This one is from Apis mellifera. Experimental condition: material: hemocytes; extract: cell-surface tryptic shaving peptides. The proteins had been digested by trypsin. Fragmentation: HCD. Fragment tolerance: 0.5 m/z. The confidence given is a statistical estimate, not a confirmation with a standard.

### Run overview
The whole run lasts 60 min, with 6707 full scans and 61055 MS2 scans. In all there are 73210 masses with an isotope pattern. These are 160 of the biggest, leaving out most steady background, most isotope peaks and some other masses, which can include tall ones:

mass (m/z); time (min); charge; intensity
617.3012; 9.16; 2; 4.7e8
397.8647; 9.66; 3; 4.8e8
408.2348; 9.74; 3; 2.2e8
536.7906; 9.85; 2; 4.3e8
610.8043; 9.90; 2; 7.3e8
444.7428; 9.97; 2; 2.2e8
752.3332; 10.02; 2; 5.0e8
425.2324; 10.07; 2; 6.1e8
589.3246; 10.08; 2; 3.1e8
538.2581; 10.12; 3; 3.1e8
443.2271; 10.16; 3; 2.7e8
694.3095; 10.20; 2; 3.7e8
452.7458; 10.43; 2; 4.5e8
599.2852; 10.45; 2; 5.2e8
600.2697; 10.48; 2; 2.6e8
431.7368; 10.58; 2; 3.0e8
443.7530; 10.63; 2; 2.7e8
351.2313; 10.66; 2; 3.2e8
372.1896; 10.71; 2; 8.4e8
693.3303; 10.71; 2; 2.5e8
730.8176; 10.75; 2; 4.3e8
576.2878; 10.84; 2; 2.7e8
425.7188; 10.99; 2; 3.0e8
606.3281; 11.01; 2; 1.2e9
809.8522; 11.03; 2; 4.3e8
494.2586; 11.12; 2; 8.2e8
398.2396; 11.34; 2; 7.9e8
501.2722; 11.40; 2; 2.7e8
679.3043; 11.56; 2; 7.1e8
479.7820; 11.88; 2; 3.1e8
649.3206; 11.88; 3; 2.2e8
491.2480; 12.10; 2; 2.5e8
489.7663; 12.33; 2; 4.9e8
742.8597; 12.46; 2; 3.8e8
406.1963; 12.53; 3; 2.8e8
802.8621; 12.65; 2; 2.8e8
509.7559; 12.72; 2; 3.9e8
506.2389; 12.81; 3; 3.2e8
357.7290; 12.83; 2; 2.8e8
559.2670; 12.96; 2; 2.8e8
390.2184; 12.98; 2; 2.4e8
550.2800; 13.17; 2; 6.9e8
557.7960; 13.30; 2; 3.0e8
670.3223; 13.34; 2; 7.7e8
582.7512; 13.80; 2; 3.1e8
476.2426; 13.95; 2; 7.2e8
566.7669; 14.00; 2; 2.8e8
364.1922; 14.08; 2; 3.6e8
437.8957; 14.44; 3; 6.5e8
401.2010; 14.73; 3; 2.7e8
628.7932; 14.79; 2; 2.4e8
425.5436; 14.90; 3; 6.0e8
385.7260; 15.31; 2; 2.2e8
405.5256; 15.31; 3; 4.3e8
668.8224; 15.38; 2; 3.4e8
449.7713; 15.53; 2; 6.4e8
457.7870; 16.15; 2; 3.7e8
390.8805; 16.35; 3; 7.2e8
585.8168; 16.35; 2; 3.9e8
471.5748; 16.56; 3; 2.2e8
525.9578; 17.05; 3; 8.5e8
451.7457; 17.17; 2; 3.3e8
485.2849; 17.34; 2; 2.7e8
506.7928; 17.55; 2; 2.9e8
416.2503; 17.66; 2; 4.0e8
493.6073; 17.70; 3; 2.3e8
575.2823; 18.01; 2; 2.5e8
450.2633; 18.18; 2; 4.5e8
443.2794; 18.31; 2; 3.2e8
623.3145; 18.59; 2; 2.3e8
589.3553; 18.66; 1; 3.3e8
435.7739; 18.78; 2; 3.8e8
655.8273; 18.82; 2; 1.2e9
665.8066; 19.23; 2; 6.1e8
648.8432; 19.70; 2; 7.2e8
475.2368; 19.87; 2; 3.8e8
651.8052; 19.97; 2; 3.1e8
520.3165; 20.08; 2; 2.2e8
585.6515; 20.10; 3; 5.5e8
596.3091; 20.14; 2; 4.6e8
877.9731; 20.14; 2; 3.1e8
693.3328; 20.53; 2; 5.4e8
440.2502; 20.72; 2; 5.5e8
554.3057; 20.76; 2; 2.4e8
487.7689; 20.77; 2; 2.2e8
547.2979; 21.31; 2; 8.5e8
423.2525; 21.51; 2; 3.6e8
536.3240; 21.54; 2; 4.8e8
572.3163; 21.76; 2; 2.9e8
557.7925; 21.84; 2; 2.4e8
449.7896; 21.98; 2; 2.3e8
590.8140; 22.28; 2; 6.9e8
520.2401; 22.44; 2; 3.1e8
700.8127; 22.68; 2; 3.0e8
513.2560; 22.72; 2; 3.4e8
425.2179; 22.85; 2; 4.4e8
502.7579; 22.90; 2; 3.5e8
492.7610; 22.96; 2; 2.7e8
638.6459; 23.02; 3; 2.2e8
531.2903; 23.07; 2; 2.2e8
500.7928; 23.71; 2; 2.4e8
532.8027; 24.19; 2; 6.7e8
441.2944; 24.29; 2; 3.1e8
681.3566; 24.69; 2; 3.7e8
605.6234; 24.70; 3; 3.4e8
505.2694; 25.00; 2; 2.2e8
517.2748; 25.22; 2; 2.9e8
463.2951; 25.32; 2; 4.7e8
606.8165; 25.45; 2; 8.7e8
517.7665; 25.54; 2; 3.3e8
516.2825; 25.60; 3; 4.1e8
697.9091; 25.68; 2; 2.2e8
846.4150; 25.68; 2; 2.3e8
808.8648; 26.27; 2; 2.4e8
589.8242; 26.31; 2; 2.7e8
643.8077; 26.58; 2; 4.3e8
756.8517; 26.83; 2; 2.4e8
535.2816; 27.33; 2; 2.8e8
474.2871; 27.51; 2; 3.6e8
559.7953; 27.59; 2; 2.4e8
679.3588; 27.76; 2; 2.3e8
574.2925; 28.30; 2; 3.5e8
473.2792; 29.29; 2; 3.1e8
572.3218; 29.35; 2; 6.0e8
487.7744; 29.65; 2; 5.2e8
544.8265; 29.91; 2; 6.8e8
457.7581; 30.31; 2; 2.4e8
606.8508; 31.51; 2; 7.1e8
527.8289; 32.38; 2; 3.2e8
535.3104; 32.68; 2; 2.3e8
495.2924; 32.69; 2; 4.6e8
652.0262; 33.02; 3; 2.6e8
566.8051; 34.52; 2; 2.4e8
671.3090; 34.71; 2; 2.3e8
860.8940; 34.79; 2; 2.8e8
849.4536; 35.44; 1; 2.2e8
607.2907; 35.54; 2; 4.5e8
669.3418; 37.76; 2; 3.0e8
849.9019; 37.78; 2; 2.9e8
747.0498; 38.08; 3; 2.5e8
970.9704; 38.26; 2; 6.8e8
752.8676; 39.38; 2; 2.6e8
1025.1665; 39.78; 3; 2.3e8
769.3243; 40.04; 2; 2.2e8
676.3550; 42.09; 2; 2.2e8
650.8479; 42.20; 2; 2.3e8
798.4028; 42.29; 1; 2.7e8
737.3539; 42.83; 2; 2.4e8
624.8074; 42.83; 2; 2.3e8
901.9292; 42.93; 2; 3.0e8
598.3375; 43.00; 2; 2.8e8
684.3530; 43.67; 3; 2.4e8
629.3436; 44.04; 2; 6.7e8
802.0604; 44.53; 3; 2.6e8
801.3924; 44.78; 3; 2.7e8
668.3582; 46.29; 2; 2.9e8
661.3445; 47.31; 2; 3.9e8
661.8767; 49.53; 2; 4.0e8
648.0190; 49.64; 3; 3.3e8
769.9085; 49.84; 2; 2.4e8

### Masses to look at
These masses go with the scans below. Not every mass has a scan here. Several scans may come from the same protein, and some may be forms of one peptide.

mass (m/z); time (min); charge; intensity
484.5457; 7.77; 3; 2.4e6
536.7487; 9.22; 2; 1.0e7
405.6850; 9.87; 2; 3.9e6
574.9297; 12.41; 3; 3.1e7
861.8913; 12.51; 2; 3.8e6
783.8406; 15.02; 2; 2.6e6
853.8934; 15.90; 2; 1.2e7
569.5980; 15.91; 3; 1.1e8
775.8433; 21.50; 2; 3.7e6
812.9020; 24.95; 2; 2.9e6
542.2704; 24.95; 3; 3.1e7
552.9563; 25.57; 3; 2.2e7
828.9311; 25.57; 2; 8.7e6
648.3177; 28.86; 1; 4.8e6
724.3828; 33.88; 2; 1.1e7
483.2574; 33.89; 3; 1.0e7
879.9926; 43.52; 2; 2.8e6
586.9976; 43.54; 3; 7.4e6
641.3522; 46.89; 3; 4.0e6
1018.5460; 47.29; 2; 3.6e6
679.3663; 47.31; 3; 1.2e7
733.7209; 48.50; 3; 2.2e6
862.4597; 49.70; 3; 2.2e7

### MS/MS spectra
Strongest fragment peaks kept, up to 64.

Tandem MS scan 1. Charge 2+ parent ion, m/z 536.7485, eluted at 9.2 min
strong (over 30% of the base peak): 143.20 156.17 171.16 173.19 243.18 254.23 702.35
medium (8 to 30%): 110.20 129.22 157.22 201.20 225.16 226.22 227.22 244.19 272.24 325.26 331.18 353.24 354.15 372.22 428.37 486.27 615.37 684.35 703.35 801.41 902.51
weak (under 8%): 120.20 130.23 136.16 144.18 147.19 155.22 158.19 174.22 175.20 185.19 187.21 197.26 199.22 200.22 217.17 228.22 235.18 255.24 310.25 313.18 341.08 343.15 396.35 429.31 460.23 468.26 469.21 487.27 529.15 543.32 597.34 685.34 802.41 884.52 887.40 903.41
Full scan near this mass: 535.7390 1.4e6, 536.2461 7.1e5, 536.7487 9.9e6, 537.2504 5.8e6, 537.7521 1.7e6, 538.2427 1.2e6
Matched peaks: 156.17: y1 +H, 243.18: y2 +S, 372.22: y3 +E, 486.27: y4 +N, 615.37: y5 +E, 702.35: y6 +S, 801.41: y7 +V, 902.51: y8 +T, 171.16: b2 +GI, 272.24: b3 +T, 225.16: y2-18, 468.26: y4-18, 469.21: y4-17, 597.34: y5-18, 884.52: y8-18, 254.23: b3-18, 353.24: b4-18, 143.20: a2, 684.35: b7-17 or y6-18, 110.20: immonium H, 487.27: y4 isotope, 703.35: y6 isotope, 802.41: y7 isotope, 903.41: y8 isotope
Putative peptide: GITVSENESH, confident
Protein: Larval-specific very high density lipoprotein precursor (726182, A0A7M6UWP8)

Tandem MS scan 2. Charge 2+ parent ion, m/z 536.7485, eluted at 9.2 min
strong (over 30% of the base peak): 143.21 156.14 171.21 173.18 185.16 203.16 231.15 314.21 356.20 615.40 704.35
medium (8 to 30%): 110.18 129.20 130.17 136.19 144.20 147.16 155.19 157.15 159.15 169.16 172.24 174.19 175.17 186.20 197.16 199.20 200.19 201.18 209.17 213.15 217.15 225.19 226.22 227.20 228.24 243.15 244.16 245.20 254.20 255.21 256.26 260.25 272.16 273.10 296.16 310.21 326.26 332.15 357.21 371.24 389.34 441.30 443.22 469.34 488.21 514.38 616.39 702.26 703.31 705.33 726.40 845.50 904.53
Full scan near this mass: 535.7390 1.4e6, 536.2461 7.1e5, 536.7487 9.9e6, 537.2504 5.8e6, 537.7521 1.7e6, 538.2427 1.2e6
Same precursor as scan 1 and at about the same time. The peaks in common include scan 1's b2, b3, y1, y2, y5 and y6.
Matched peaks: 156.14: y1 +H, 243.15: y2 +S, 615.40: y5 +ENE, 702.26: y6 +S, 171.21: b2 +GI, 272.16: b3 +T, 371.24: b4 +V, 225.19: y2-18, 254.20: b3-18, 143.21: a2, 110.18: immonium H, 616.39: y5 isotope
Putative peptide: GITVSENESH, confident
Protein: Larval-specific very high density lipoprotein precursor (726182, A0A7M6UWP8)

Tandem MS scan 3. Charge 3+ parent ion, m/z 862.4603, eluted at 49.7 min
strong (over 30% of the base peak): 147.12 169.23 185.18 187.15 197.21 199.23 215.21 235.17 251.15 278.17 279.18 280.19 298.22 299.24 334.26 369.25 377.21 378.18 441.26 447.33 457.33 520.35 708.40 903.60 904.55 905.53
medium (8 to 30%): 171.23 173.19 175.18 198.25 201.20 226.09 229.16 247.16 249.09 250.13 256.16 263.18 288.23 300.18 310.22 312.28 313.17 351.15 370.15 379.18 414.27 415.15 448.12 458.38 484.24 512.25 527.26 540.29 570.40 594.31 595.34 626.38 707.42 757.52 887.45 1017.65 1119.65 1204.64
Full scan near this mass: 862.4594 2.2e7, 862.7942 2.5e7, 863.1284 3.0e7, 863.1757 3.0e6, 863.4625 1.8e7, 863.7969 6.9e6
Matched peaks: 147.12: y1 +K, 310.22: y2 +Y, 457.33: y3 +F, 229.16: y3^2+, 570.40: y4 +I, 707.42: y5 +H, 903.60: y7 +PV, 757.52: y19^3+, 215.21: b2 +LT, 197.21: b2-18, 298.22: b3-18, 369.25: b4-18, 187.15: a2, 288.23: a3
Putative peptide: LTTAYNYVVIDSQTIPVHIFYK, probable
Protein: Larval-specific very high density lipoprotein precursor (726182, A0A7M6UWP8)

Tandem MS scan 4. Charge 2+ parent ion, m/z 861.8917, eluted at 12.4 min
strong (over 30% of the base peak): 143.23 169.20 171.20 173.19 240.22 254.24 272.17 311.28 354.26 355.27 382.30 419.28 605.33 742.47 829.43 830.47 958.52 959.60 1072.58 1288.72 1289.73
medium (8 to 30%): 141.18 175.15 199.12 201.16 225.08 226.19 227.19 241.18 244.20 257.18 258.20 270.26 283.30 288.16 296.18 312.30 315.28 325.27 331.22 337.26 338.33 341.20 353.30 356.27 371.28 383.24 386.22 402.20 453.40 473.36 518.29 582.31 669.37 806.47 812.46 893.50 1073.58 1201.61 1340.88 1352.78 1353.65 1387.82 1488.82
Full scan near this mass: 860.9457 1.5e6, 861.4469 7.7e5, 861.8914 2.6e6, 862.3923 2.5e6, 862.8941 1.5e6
Against scan 1, the neutral mass is about 650.29 Da heavier. The peaks in common include scan 1's b2 and b3. Moved by the same mass: that scan's y1 to 806.47 (y6 here), y2 to 893.50 (y7 here), y6 to 1352.78 (y11 here).
Matched peaks: 175.15: y1 +R, 419.28: y3 +PM(ox), 582.31: y4 +Y, 669.37: y5 +S, 806.47: y6 +H, 893.50: y7 +S, 1352.78: y11, 171.20: b2 +GI, 272.17: b3 +T, 371.28: b4 +V, 402.20: y3-17, 254.24: b3-18, 353.30: b4-18, 812.46: b8-18, 143.23: a2, 244.20: a3, 1353.65: y11 isotope
Putative peptide: GITVSENESHSYPM(ox)R, confident
Protein: Larval-specific very high density lipoprotein precursor (726182, A0A7M6UWP8)

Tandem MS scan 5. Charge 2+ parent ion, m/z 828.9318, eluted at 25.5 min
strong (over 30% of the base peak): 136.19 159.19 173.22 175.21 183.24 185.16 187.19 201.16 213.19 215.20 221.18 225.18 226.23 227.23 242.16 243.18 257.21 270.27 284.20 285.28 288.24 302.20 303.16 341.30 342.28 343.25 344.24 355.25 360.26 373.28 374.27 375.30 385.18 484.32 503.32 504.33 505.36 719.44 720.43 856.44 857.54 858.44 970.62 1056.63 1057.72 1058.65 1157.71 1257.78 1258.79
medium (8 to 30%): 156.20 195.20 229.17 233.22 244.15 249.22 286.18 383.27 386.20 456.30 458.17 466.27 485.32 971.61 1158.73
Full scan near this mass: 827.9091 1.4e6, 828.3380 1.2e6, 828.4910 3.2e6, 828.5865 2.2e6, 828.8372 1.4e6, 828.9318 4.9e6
Matched peaks: 175.21: y1 +R, 503.32: y4 +LQS, 719.44: y6 +TD, 856.44: y7 +H, 1056.63: y9 +SL, 215.20: b2 +VD, 302.20: b3 +S, 284.20: b3-18, 383.27: b4-18, 484.32: b5-18, 187.19: a2
Putative peptide: VDSVTVSLHTDLQSR, confident
Protein: Larval-specific very high density lipoprotein precursor (726182, A0A7M6UWP8)

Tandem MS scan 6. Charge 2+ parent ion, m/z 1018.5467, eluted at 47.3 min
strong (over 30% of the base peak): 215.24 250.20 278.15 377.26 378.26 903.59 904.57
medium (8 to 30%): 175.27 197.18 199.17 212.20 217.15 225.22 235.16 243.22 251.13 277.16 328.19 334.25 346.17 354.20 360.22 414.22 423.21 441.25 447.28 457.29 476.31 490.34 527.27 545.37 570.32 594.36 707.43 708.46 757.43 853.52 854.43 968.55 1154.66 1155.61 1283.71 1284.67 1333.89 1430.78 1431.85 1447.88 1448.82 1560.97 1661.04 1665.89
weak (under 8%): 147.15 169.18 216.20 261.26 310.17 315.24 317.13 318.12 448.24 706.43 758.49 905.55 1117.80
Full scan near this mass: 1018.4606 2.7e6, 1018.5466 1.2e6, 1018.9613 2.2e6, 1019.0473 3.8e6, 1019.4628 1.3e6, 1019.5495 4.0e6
Relative to scan 3, this peptide measures about 549.28 Da lighter. Recurring here: scan 3's y1, y2, y3, y4, y5 and y7.
Matched peaks: 147.15: y1 +K, 310.17: y2 +Y, 457.29: y3 +F, 570.32: y4 +I, 707.43: y5 +H, 903.59: y7 +PV, 1117.80: y9 +TI, 1447.88: y12 +DSQ, 1560.97: y13 +I, 278.15: b2 +NY, 377.26: b3 +V, 476.31: b4 +V, 1430.78: y12-17, 261.26: b2-17, 360.22: b3-17, 1448.82: b13-18, 250.20: a2, 378.26: b3 isotope, 708.46: y5 isotope, 904.57: y7 isotope, 1431.85: y12-17 isotope
Putative peptide: NYVVIDSQTIPVHIFYK, confident
Protein: Larval-specific very high density lipoprotein precursor (726182, A0A7M6UWP8)

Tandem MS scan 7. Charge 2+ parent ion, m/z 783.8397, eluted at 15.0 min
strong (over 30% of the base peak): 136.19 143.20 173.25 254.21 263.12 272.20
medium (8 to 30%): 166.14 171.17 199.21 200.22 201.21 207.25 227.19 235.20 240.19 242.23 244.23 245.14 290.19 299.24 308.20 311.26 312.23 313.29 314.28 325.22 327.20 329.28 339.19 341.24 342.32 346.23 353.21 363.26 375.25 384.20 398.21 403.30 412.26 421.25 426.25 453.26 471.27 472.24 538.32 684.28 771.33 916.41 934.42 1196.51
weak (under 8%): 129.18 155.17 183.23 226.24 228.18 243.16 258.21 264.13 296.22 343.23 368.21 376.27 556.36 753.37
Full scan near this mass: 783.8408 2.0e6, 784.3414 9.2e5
Relative to scan 4, the neutral mass is about 156.10 Da lighter. Shared peaks include that scan's b2 and b3. Shifted by that mass: that scan's y3 to 263.12 (y2 here), y4 to 426.25 (y3 here), y11 to 1196.51 (y10 here).
Matched peaks: 166.14: y1 +M(ox), 263.12: y2 +P, 426.25: y3 +Y, 1196.51: y10, 171.17: b2 +GI, 272.20: b3 +T, 254.21: b3-18, 353.21: b4-18, 684.28: b7-17, 143.20: a2, 244.23: a3, 136.19: immonium Y
Putative peptide: GITVSENESHSYPM(ox), likely
Protein: Larval-specific very high density lipoprotein precursor (726182, A0A7M6UWP8), if the peptide is right

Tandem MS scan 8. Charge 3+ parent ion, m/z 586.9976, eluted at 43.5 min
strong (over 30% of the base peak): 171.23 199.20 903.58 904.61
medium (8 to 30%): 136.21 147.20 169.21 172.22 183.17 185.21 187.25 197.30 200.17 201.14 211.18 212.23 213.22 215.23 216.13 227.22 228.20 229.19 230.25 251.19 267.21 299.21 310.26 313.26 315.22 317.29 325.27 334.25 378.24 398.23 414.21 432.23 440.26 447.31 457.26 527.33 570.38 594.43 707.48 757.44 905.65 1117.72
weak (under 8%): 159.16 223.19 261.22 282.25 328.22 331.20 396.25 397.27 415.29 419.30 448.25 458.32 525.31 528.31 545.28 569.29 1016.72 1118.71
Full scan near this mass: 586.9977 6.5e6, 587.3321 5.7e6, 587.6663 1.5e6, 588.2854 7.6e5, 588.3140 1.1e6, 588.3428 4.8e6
Relative to scan 6, this peptide measures about 277.11 Da lighter. Shared peaks include scan 6's y1, y2, y3, y4, y5, y7 and y9. Moved by the same mass: scan 6's b4 to 199.20 (b2 here).
Matched peaks: 147.20: y1 +K, 310.26: y2 +Y, 457.26: y3 +F, 229.19: y3^2+, 570.38: y4 +I, 707.48: y5 +H, 903.58: y7 +PV, 1016.72: y8 +I, 1117.72: y9 +T, 199.20: b2 +VV, 440.26: y3-17, 171.23: a2, 136.21: immonium Y, 904.61: y7 isotope, 1118.71: y9 isotope
Putative peptide: VVIDSQTIPVHIFYK, confident
Protein: Larval-specific very high density lipoprotein precursor (726182, A0A7M6UWP8)

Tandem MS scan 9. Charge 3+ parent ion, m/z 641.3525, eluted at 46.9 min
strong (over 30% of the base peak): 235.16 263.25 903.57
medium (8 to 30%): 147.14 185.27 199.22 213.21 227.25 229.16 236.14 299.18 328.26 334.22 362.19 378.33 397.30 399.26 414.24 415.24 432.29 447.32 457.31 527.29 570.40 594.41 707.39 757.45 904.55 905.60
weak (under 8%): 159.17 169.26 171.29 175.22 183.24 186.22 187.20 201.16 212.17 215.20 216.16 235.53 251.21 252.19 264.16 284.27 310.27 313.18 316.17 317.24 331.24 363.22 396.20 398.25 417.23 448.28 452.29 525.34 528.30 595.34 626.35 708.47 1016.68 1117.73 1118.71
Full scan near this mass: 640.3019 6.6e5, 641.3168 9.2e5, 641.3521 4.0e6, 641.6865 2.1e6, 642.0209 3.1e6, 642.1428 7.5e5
Against scan 6, the neutral mass is about 114.04 Da lighter. Recurring here: scan 6's y1, y2, y3, y4, y5, y7 and y9. Shifted by that mass: that scan's b3 to 263.25 (b2 here), b4 to 362.19 (b3 here).
Matched peaks: 147.14: y1 +K, 310.27: y2 +Y, 457.31: y3 +F, 229.16: y3^2+, 570.40: y4 +I, 707.39: y5 +H, 903.57: y7 +PV, 452.29: y7^2+, 1016.68: y8 +I, 1117.73: y9 +T, 263.25: b2 +YV, 362.19: b3 +V, 235.16: a2, 334.22: a3, 447.32: a4, 708.47: y5 isotope, 904.55: y7 isotope, 1118.71: y9 isotope
Putative peptide: YVVIDSQTIPVHIFYK, confident
Protein: Larval-specific very high density lipoprotein precursor (726182, A0A7M6UWP8)

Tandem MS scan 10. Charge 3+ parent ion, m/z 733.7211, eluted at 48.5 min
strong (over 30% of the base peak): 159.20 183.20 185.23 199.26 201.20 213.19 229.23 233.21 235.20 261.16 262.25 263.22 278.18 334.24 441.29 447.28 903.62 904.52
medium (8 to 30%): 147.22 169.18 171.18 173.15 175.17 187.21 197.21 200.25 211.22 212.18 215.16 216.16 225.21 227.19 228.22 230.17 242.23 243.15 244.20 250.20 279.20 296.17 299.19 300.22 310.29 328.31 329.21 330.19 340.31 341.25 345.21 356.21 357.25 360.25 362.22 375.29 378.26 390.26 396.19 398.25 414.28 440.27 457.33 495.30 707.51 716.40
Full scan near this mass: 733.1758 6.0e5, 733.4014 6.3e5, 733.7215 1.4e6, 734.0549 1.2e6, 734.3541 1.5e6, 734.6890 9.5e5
Compared with scan 6, the neutral mass is about 163.06 Da heavier. Shared peaks include that scan's y1, y2, y3, y5 and y7. Shifted by that mass: that scan's b2 to 441.29 (b3 here).
Matched peaks: 147.22: y1 +K, 310.29: y2 +Y, 457.33: y3 +F, 229.23: y3^2+, 707.51: y5 +HI, 903.62: y7 +PV, 278.18: b2 +YN, 441.29: b3 +Y, 440.27: y3-17, 250.20: a2, 904.52: y7 isotope
Putative peptide: YNYVVIDSQTIPVHIFYK, likely
Protein: Larval-specific very high density lipoprotein precursor (726182, A0A7M6UWP8), if the peptide is right

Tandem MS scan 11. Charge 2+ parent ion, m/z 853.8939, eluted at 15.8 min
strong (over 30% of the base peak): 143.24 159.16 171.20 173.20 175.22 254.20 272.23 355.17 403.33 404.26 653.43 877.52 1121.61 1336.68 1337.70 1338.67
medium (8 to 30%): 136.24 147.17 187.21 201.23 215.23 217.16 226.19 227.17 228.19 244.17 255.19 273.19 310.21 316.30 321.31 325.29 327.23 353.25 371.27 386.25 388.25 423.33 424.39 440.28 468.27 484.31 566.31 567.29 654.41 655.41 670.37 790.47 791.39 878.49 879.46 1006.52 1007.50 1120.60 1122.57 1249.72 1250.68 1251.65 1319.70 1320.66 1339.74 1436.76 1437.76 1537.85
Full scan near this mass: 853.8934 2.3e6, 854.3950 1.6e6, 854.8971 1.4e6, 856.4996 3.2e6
Compared with scan 4, this peptide measures about 16.00 Da lighter. Shared peaks include that scan's b2, b3, b4 and y1. Moved by the same mass: scan 4's y3 to 403.33, y4 to 566.31, y5 to 653.43, y6 to 790.47, y7 to 877.52.
Matched peaks: 175.22: y1 +R, 403.33: y3 +PM, 566.31: y4 +Y, 653.43: y5 +S, 790.47: y6 +H, 877.52: y7 +S, 1006.52: y8 +E, 1120.60: y9 +N, 1249.72: y10 +E, 1336.68: y11 +S, 171.20: b2 +GI, 272.23: b3 +T, 371.27: b4 +V, 386.25: y3-17, 1319.70: y11-17, 254.20: b3-18, 353.25: b4-18, 440.28: b5-18, 143.24: a2, 244.17: a3, 136.24: immonium Y
Putative peptide: GITVSENESHSYPMR, confident
Protein: Larval-specific very high density lipoprotein precursor (726182, A0A7M6UWP8)

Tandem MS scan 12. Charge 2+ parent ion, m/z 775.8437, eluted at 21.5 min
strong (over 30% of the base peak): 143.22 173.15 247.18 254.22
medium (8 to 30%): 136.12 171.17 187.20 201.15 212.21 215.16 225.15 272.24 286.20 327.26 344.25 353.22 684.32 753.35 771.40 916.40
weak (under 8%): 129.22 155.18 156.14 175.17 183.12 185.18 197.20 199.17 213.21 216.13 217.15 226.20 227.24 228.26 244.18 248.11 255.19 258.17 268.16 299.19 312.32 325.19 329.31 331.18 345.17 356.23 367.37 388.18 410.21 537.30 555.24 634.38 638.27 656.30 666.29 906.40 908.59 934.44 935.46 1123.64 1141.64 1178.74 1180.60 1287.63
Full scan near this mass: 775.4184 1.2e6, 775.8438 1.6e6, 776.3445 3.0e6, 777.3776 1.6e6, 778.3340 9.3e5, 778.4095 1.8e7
Against scan 11, this peptide measures about 156.10 Da lighter. The peaks in common include scan 11's b2 and b3. Moved by the same mass: scan 11's y3 to 247.18 (y2 here), y4 to 410.21 (y3 here), y6 to 634.38 (y5 here), y11 to 1180.60 (y10 here).
Matched peaks: 247.18: y2 +PM, 410.21: y3 +Y, 634.38: y5 +HS, 1180.60: y10, 171.17: b2 +GI, 272.24: b3 +T, 1141.64: b11, 254.22: b3-18, 353.22: b4-18, 684.32: b7-17, 1123.64: b11-18, 1287.63: b12-17, 143.22: a2, 244.18: a3, 136.12: immonium Y
Putative peptide: GITVSENESHSYPM, probable
Protein: Larval-specific very high density lipoprotein precursor (726182, A0A7M6UWP8)

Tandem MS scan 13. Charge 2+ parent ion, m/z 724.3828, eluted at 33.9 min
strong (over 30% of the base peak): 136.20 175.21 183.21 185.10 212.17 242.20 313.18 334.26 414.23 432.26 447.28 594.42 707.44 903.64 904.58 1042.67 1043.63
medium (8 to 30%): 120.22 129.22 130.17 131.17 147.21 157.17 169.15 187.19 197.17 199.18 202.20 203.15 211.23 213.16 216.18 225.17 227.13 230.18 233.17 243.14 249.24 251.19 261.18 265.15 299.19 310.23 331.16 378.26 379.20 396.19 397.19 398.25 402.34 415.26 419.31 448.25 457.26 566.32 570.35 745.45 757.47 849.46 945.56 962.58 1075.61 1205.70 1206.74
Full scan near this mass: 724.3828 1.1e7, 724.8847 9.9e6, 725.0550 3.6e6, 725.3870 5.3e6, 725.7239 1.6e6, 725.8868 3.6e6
Compared with scan 8, the neutral mass is about 311.22 Da lighter. Shared peaks include that scan's y1, y2, y3, y4, y5 and y7.
Matched peaks: 147.21: y1 +K, 310.23: y2 +Y, 457.26: y3 +F, 570.35: y4 +I, 707.44: y5 +H, 903.64: y7 +PV, 203.15: b2 +DS, 331.16: b3 +Q, 432.26: b4 +T, 129.22: y1-18, 185.10: b2-18, 313.18: b3-18, 414.23: b4-18, 175.21: a2, 120.22: immonium F, 136.20: immonium Y, 904.58: y7 isotope
Putative peptide: DSQTIPVHIFYK, confident
Protein: Larval-specific very high density lipoprotein precursor (726182, A0A7M6UWP8)

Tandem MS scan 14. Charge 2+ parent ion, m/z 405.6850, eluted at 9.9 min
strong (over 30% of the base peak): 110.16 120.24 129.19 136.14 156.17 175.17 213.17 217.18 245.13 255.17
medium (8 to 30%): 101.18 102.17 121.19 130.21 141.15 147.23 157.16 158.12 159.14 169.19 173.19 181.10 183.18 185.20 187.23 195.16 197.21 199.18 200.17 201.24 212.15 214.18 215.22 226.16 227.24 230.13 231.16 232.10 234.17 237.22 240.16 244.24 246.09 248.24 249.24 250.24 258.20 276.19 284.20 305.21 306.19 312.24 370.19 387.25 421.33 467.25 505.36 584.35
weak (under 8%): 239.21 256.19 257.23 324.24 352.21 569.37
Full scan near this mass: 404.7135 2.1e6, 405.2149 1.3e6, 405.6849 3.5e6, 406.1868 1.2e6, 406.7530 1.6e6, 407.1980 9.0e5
Matched peaks: 156.17: y1 +H, 255.17: y2 +V, 370.19: y3 +D, 467.25: y4 +P, 245.13: b2 +DE, 352.21: y3-18, 217.18: a2, 110.16: immonium H
Putative peptide: DEVPDVH, confident
Protein: Larval-specific very high density lipoprotein precursor (726182, A0A7M6UWP8)

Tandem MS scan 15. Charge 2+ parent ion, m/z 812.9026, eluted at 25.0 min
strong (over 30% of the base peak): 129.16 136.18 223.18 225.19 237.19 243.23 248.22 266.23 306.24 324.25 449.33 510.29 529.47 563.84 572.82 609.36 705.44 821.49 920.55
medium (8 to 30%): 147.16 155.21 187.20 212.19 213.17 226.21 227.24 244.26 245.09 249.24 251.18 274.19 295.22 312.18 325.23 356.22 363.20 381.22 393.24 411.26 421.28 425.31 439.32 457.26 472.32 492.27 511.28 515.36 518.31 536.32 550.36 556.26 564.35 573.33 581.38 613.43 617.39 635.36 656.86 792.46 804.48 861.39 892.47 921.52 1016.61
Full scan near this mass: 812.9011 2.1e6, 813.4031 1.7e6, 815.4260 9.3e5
Matched peaks: 295.22: y2 +YL, 705.44: y6, 804.48: y7 +V, 1016.61: y9 +PD, 266.23: b2 +HK, 381.22: b3 +D, 510.29: b4 +E, 609.36: b5 +V, 821.49: b7 +PD, 920.55: b8 +V, 529.47: b9^2+ +H, 572.82: b10^2+ +S, 550.36: y5-18, 248.22: b2-18, 363.20: b3-18, 492.27: b4-18, 581.38: a5, 892.47: a8, 136.18: immonium Y, 511.28: b4 isotope, 921.52: b8 isotope
Putative peptide: HKDEVPDVHSVSYL, confident
Protein: Larval-specific very high density lipoprotein precursor (726182, A0A7M6UWP8)

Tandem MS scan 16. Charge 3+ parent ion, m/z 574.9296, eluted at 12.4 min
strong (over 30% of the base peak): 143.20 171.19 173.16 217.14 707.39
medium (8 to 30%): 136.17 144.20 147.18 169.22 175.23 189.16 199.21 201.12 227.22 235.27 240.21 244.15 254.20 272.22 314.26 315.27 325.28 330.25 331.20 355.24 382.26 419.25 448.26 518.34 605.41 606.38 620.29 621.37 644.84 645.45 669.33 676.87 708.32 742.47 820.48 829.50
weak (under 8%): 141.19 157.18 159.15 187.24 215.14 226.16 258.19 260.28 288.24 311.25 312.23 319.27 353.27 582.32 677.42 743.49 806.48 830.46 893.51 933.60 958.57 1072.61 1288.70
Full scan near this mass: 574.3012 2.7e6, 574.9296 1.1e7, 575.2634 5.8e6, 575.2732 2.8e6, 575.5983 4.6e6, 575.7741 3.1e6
Same neutral mass as scan 4, in a different charge state and at about the same time. The peaks in common include scan 4's b2, b3, y1, y3, y4, y5, y6 and y7.
Matched peaks: 175.23: y1 +R, 419.25: y3 +PM(ox), 582.32: y4 +Y, 669.33: y5 +S, 806.48: y6 +H, 893.51: y7 +S, 676.87: y11^2+, 171.19: b2 +GI, 272.22: b3 +T, 157.18: y1-18, 254.20: b3-18, 353.27: b4-18, 143.20: a2, 244.15: a3, 136.17: immonium Y
Putative peptide: GITVSENESHSYPM(ox)R, confident
Protein: Larval-specific very high density lipoprotein precursor (726182, A0A7M6UWP8)

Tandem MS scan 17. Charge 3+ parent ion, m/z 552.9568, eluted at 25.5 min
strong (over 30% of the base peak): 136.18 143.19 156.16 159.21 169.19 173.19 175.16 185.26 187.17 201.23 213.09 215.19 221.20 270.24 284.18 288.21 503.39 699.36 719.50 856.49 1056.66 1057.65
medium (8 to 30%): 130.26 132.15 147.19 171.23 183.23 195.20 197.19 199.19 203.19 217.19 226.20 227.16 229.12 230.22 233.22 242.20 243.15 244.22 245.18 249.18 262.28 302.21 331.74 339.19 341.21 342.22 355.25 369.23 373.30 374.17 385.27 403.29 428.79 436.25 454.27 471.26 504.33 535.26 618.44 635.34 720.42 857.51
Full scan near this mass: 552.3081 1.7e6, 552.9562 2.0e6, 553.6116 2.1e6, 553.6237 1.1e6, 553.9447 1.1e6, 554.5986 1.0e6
Same neutral mass as scan 5, in a different charge state and at about the same time. The peaks in common include that scan's b2, b3, y1, y4, y6, y7 and y9.
Matched peaks: 175.16: y1 +R, 262.28: y2 +S, 503.39: y4 +LQ, 618.44: y5 +D, 719.50: y6 +T, 856.49: y7 +H, 428.79: y7^2+, 1056.66: y9 +SL, 215.19: b2 +VD, 302.21: b3 +S, 245.18: y2-17, 197.19: b2-18, 284.18: b3-18, 187.17: a2, 373.30: y3-17 or a4, 504.33: y4 isotope, 720.42: y6 isotope, 857.51: y7 isotope, 1057.65: y9 isotope
Putative peptide: VDSVTVSLHTDLQSR, confident
Protein: Larval-specific very high density lipoprotein precursor (726182, A0A7M6UWP8)

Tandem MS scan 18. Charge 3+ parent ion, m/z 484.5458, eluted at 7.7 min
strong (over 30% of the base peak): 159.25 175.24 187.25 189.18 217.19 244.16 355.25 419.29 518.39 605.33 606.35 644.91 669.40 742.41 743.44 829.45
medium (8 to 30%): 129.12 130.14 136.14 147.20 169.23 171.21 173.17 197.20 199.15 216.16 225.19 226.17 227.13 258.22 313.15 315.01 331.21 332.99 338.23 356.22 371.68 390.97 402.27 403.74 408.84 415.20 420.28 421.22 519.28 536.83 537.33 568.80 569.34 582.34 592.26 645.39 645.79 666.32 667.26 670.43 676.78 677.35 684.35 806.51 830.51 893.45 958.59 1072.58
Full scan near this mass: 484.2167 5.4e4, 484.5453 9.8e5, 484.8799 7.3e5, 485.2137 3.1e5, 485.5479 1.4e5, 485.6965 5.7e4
Compared with scan 16, the neutral mass is about 271.15 Da lighter. The peaks in common include scan 16's y1, y3, y4, y5, y6, y7 and y11^2+.
Matched peaks: 175.24: y1 +R, 419.29: y3 +PM(ox), 582.34: y4 +Y, 669.40: y5 +S, 806.51: y6 +H, 403.74: y6^2+, 893.45: y7 +S, 568.80: y9^2+ +NE, 676.78: y11^2+ +SE, 187.25: b2 +VS, 169.23: b2-18, 159.25: a2, 402.27: y3-17 or a4, 136.14: immonium Y, 420.28: y3 isotope, 670.43: y5 isotope
Putative peptide: VSENESHSYPM(ox)R, confident
Protein: Larval-specific very high density lipoprotein precursor (726182, A0A7M6UWP8)

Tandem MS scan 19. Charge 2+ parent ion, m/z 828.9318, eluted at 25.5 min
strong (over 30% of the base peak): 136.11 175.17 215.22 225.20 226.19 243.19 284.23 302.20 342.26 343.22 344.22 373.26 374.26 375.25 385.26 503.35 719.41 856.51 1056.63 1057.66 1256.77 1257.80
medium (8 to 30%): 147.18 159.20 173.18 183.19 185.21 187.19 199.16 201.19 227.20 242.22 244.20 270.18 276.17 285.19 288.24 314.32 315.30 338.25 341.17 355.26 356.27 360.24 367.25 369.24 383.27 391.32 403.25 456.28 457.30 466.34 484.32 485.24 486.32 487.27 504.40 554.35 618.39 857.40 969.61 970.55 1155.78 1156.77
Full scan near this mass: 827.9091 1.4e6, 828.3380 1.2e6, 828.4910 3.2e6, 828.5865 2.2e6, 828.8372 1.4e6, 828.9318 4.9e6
Same precursor as scan 5 and at about the same time. Recurring here: that scan's b2, b3, y1, y4, y6, y7 and y9.
Matched peaks: 175.17: y1 +R, 503.35: y4 +LQS, 618.39: y5 +D, 719.41: y6 +T, 856.51: y7 +H, 969.61: y8 +L, 1056.63: y9 +S, 1155.78: y10 +V, 1256.77: y11 +T, 215.22: b2 +VD, 302.20: b3 +S, 486.32: y4-17, 284.23: b3-18, 383.27: b4-18, 484.32: b5-18, 187.19: a2, 373.26: a4 or y3-17, 504.40: y4 isotope, 857.40: y7 isotope, 970.55: y8 isotope, 1057.66: y9 isotope, 1156.77: y10 isotope, 1257.80: y11 isotope
Putative peptide: VDSVTVSLHTDLQSR, confident
Protein: Larval-specific very high density lipoprotein precursor (726182, A0A7M6UWP8)

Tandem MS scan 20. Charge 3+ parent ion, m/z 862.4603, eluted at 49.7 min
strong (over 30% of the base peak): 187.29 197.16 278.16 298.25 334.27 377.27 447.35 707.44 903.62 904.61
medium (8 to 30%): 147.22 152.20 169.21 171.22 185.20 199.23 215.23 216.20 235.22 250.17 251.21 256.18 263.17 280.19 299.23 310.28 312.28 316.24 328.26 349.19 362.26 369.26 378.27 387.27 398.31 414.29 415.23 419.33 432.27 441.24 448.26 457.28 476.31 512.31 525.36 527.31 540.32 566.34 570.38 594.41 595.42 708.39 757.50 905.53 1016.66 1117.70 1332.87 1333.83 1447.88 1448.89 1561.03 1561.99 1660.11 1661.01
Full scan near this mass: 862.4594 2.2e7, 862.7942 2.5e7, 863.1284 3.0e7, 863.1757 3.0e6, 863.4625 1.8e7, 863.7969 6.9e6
Same precursor as scan 3 and at about the same time. Recurring here: that scan's b2, y1, y2, y3, y4, y5, y7 and y19^3+.
Matched peaks: 147.22: y1 +K, 310.28: y2 +Y, 457.28: y3 +F, 570.38: y4 +I, 707.44: y5 +H, 903.62: y7 +PV, 1016.66: y8 +I, 1117.70: y9 +T, 1332.87: y11 +SQ, 1447.88: y12 +D, 1561.03: y13 +I, 1660.11: y14 +V, 757.50: y19^3+, 215.23: b2 +LT, 316.24: b3 +T, 387.27: b4 +A, 414.29: b7^2+ +YNY, 197.16: b2-18, 298.25: b3-18, 369.26: b4-18, 187.29: a2, 708.39: y5 isotope, 904.61: y7 isotope, 1333.83: y11 isotope, 1448.89: y12 isotope, 1561.99: y13 isotope, 1661.01: y14 isotope
Putative peptide: LTTAYNYVVIDSQTIPVHIFYK, confident
Protein: Larval-specific very high density lipoprotein precursor (726182, A0A7M6UWP8)

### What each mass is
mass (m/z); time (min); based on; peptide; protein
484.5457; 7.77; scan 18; VSENESHSYPM(ox)R; Larval-specific very high density lipoprotein precursor (A0A7M6UWP8)
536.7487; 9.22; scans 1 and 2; GITVSENESH; Larval-specific very high density lipoprotein precursor (A0A7M6UWP8)
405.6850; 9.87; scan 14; DEVPDVH; Larval-specific very high density lipoprotein precursor (A0A7M6UWP8)
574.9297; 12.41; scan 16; GITVSENESHSYPM(ox)R; Larval-specific very high density lipoprotein precursor (A0A7M6UWP8)
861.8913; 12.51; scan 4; GITVSENESHSYPM(ox)R; Larval-specific very high density lipoprotein precursor (A0A7M6UWP8)
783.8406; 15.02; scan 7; GITVSENESHSYPM(ox) (uncertain); Larval-specific very high density lipoprotein precursor (A0A7M6UWP8), if the peptide is right
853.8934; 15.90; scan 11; GITVSENESHSYPMR; Larval-specific very high density lipoprotein precursor (A0A7M6UWP8)
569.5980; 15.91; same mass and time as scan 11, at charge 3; GITVSENESHSYPMR; Larval-specific very high density lipoprotein precursor (A0A7M6UWP8)
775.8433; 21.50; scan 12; GITVSENESHSYPM; Larval-specific very high density lipoprotein precursor (A0A7M6UWP8)
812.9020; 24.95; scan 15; HKDEVPDVHSVSYL; Larval-specific very high density lipoprotein precursor (A0A7M6UWP8)
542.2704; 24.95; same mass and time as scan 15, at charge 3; HKDEVPDVHSVSYL; Larval-specific very high density lipoprotein precursor (A0A7M6UWP8)
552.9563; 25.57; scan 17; VDSVTVSLHTDLQSR; Larval-specific very high density lipoprotein precursor (A0A7M6UWP8)
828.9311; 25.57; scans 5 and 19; VDSVTVSLHTDLQSR; Larval-specific very high density lipoprotein precursor (A0A7M6UWP8)
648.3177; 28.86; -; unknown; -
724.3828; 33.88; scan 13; DSQTIPVHIFYK; Larval-specific very high density lipoprotein precursor (A0A7M6UWP8)
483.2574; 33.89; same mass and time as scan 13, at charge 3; DSQTIPVHIFYK; Larval-specific very high density lipoprotein precursor (A0A7M6UWP8)
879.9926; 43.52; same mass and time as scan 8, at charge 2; VVIDSQTIPVHIFYK; Larval-specific very high density lipoprotein precursor (A0A7M6UWP8)
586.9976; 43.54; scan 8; VVIDSQTIPVHIFYK; Larval-specific very high density lipoprotein precursor (A0A7M6UWP8)
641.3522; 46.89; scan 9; YVVIDSQTIPVHIFYK; Larval-specific very high density lipoprotein precursor (A0A7M6UWP8)
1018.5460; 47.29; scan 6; NYVVIDSQTIPVHIFYK; Larval-specific very high density lipoprotein precursor (A0A7M6UWP8)
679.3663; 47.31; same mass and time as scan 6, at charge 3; NYVVIDSQTIPVHIFYK; Larval-specific very high density lipoprotein precursor (A0A7M6UWP8)
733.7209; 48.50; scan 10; YNYVVIDSQTIPVHIFYK (uncertain); Larval-specific very high density lipoprotein precursor (A0A7M6UWP8), if the peptide is right
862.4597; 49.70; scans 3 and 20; LTTAYNYVVIDSQTIPVHIFYK; Larval-specific very high density lipoprotein precursor (A0A7M6UWP8)

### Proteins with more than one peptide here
- Scans 1, 2, 3, 4, 5, 6, 8, 9, 11, 12, 13, 14, 15, 16, 17, 18, 19 and 20: 12 peptides of Larval-specific very high density lipoprotein precursor (726182, A0A7M6UWP8). These scans cover residues 1431-1482 and 1494-1507 of its 1507 residues. Scans 7 and 10 may belong here too.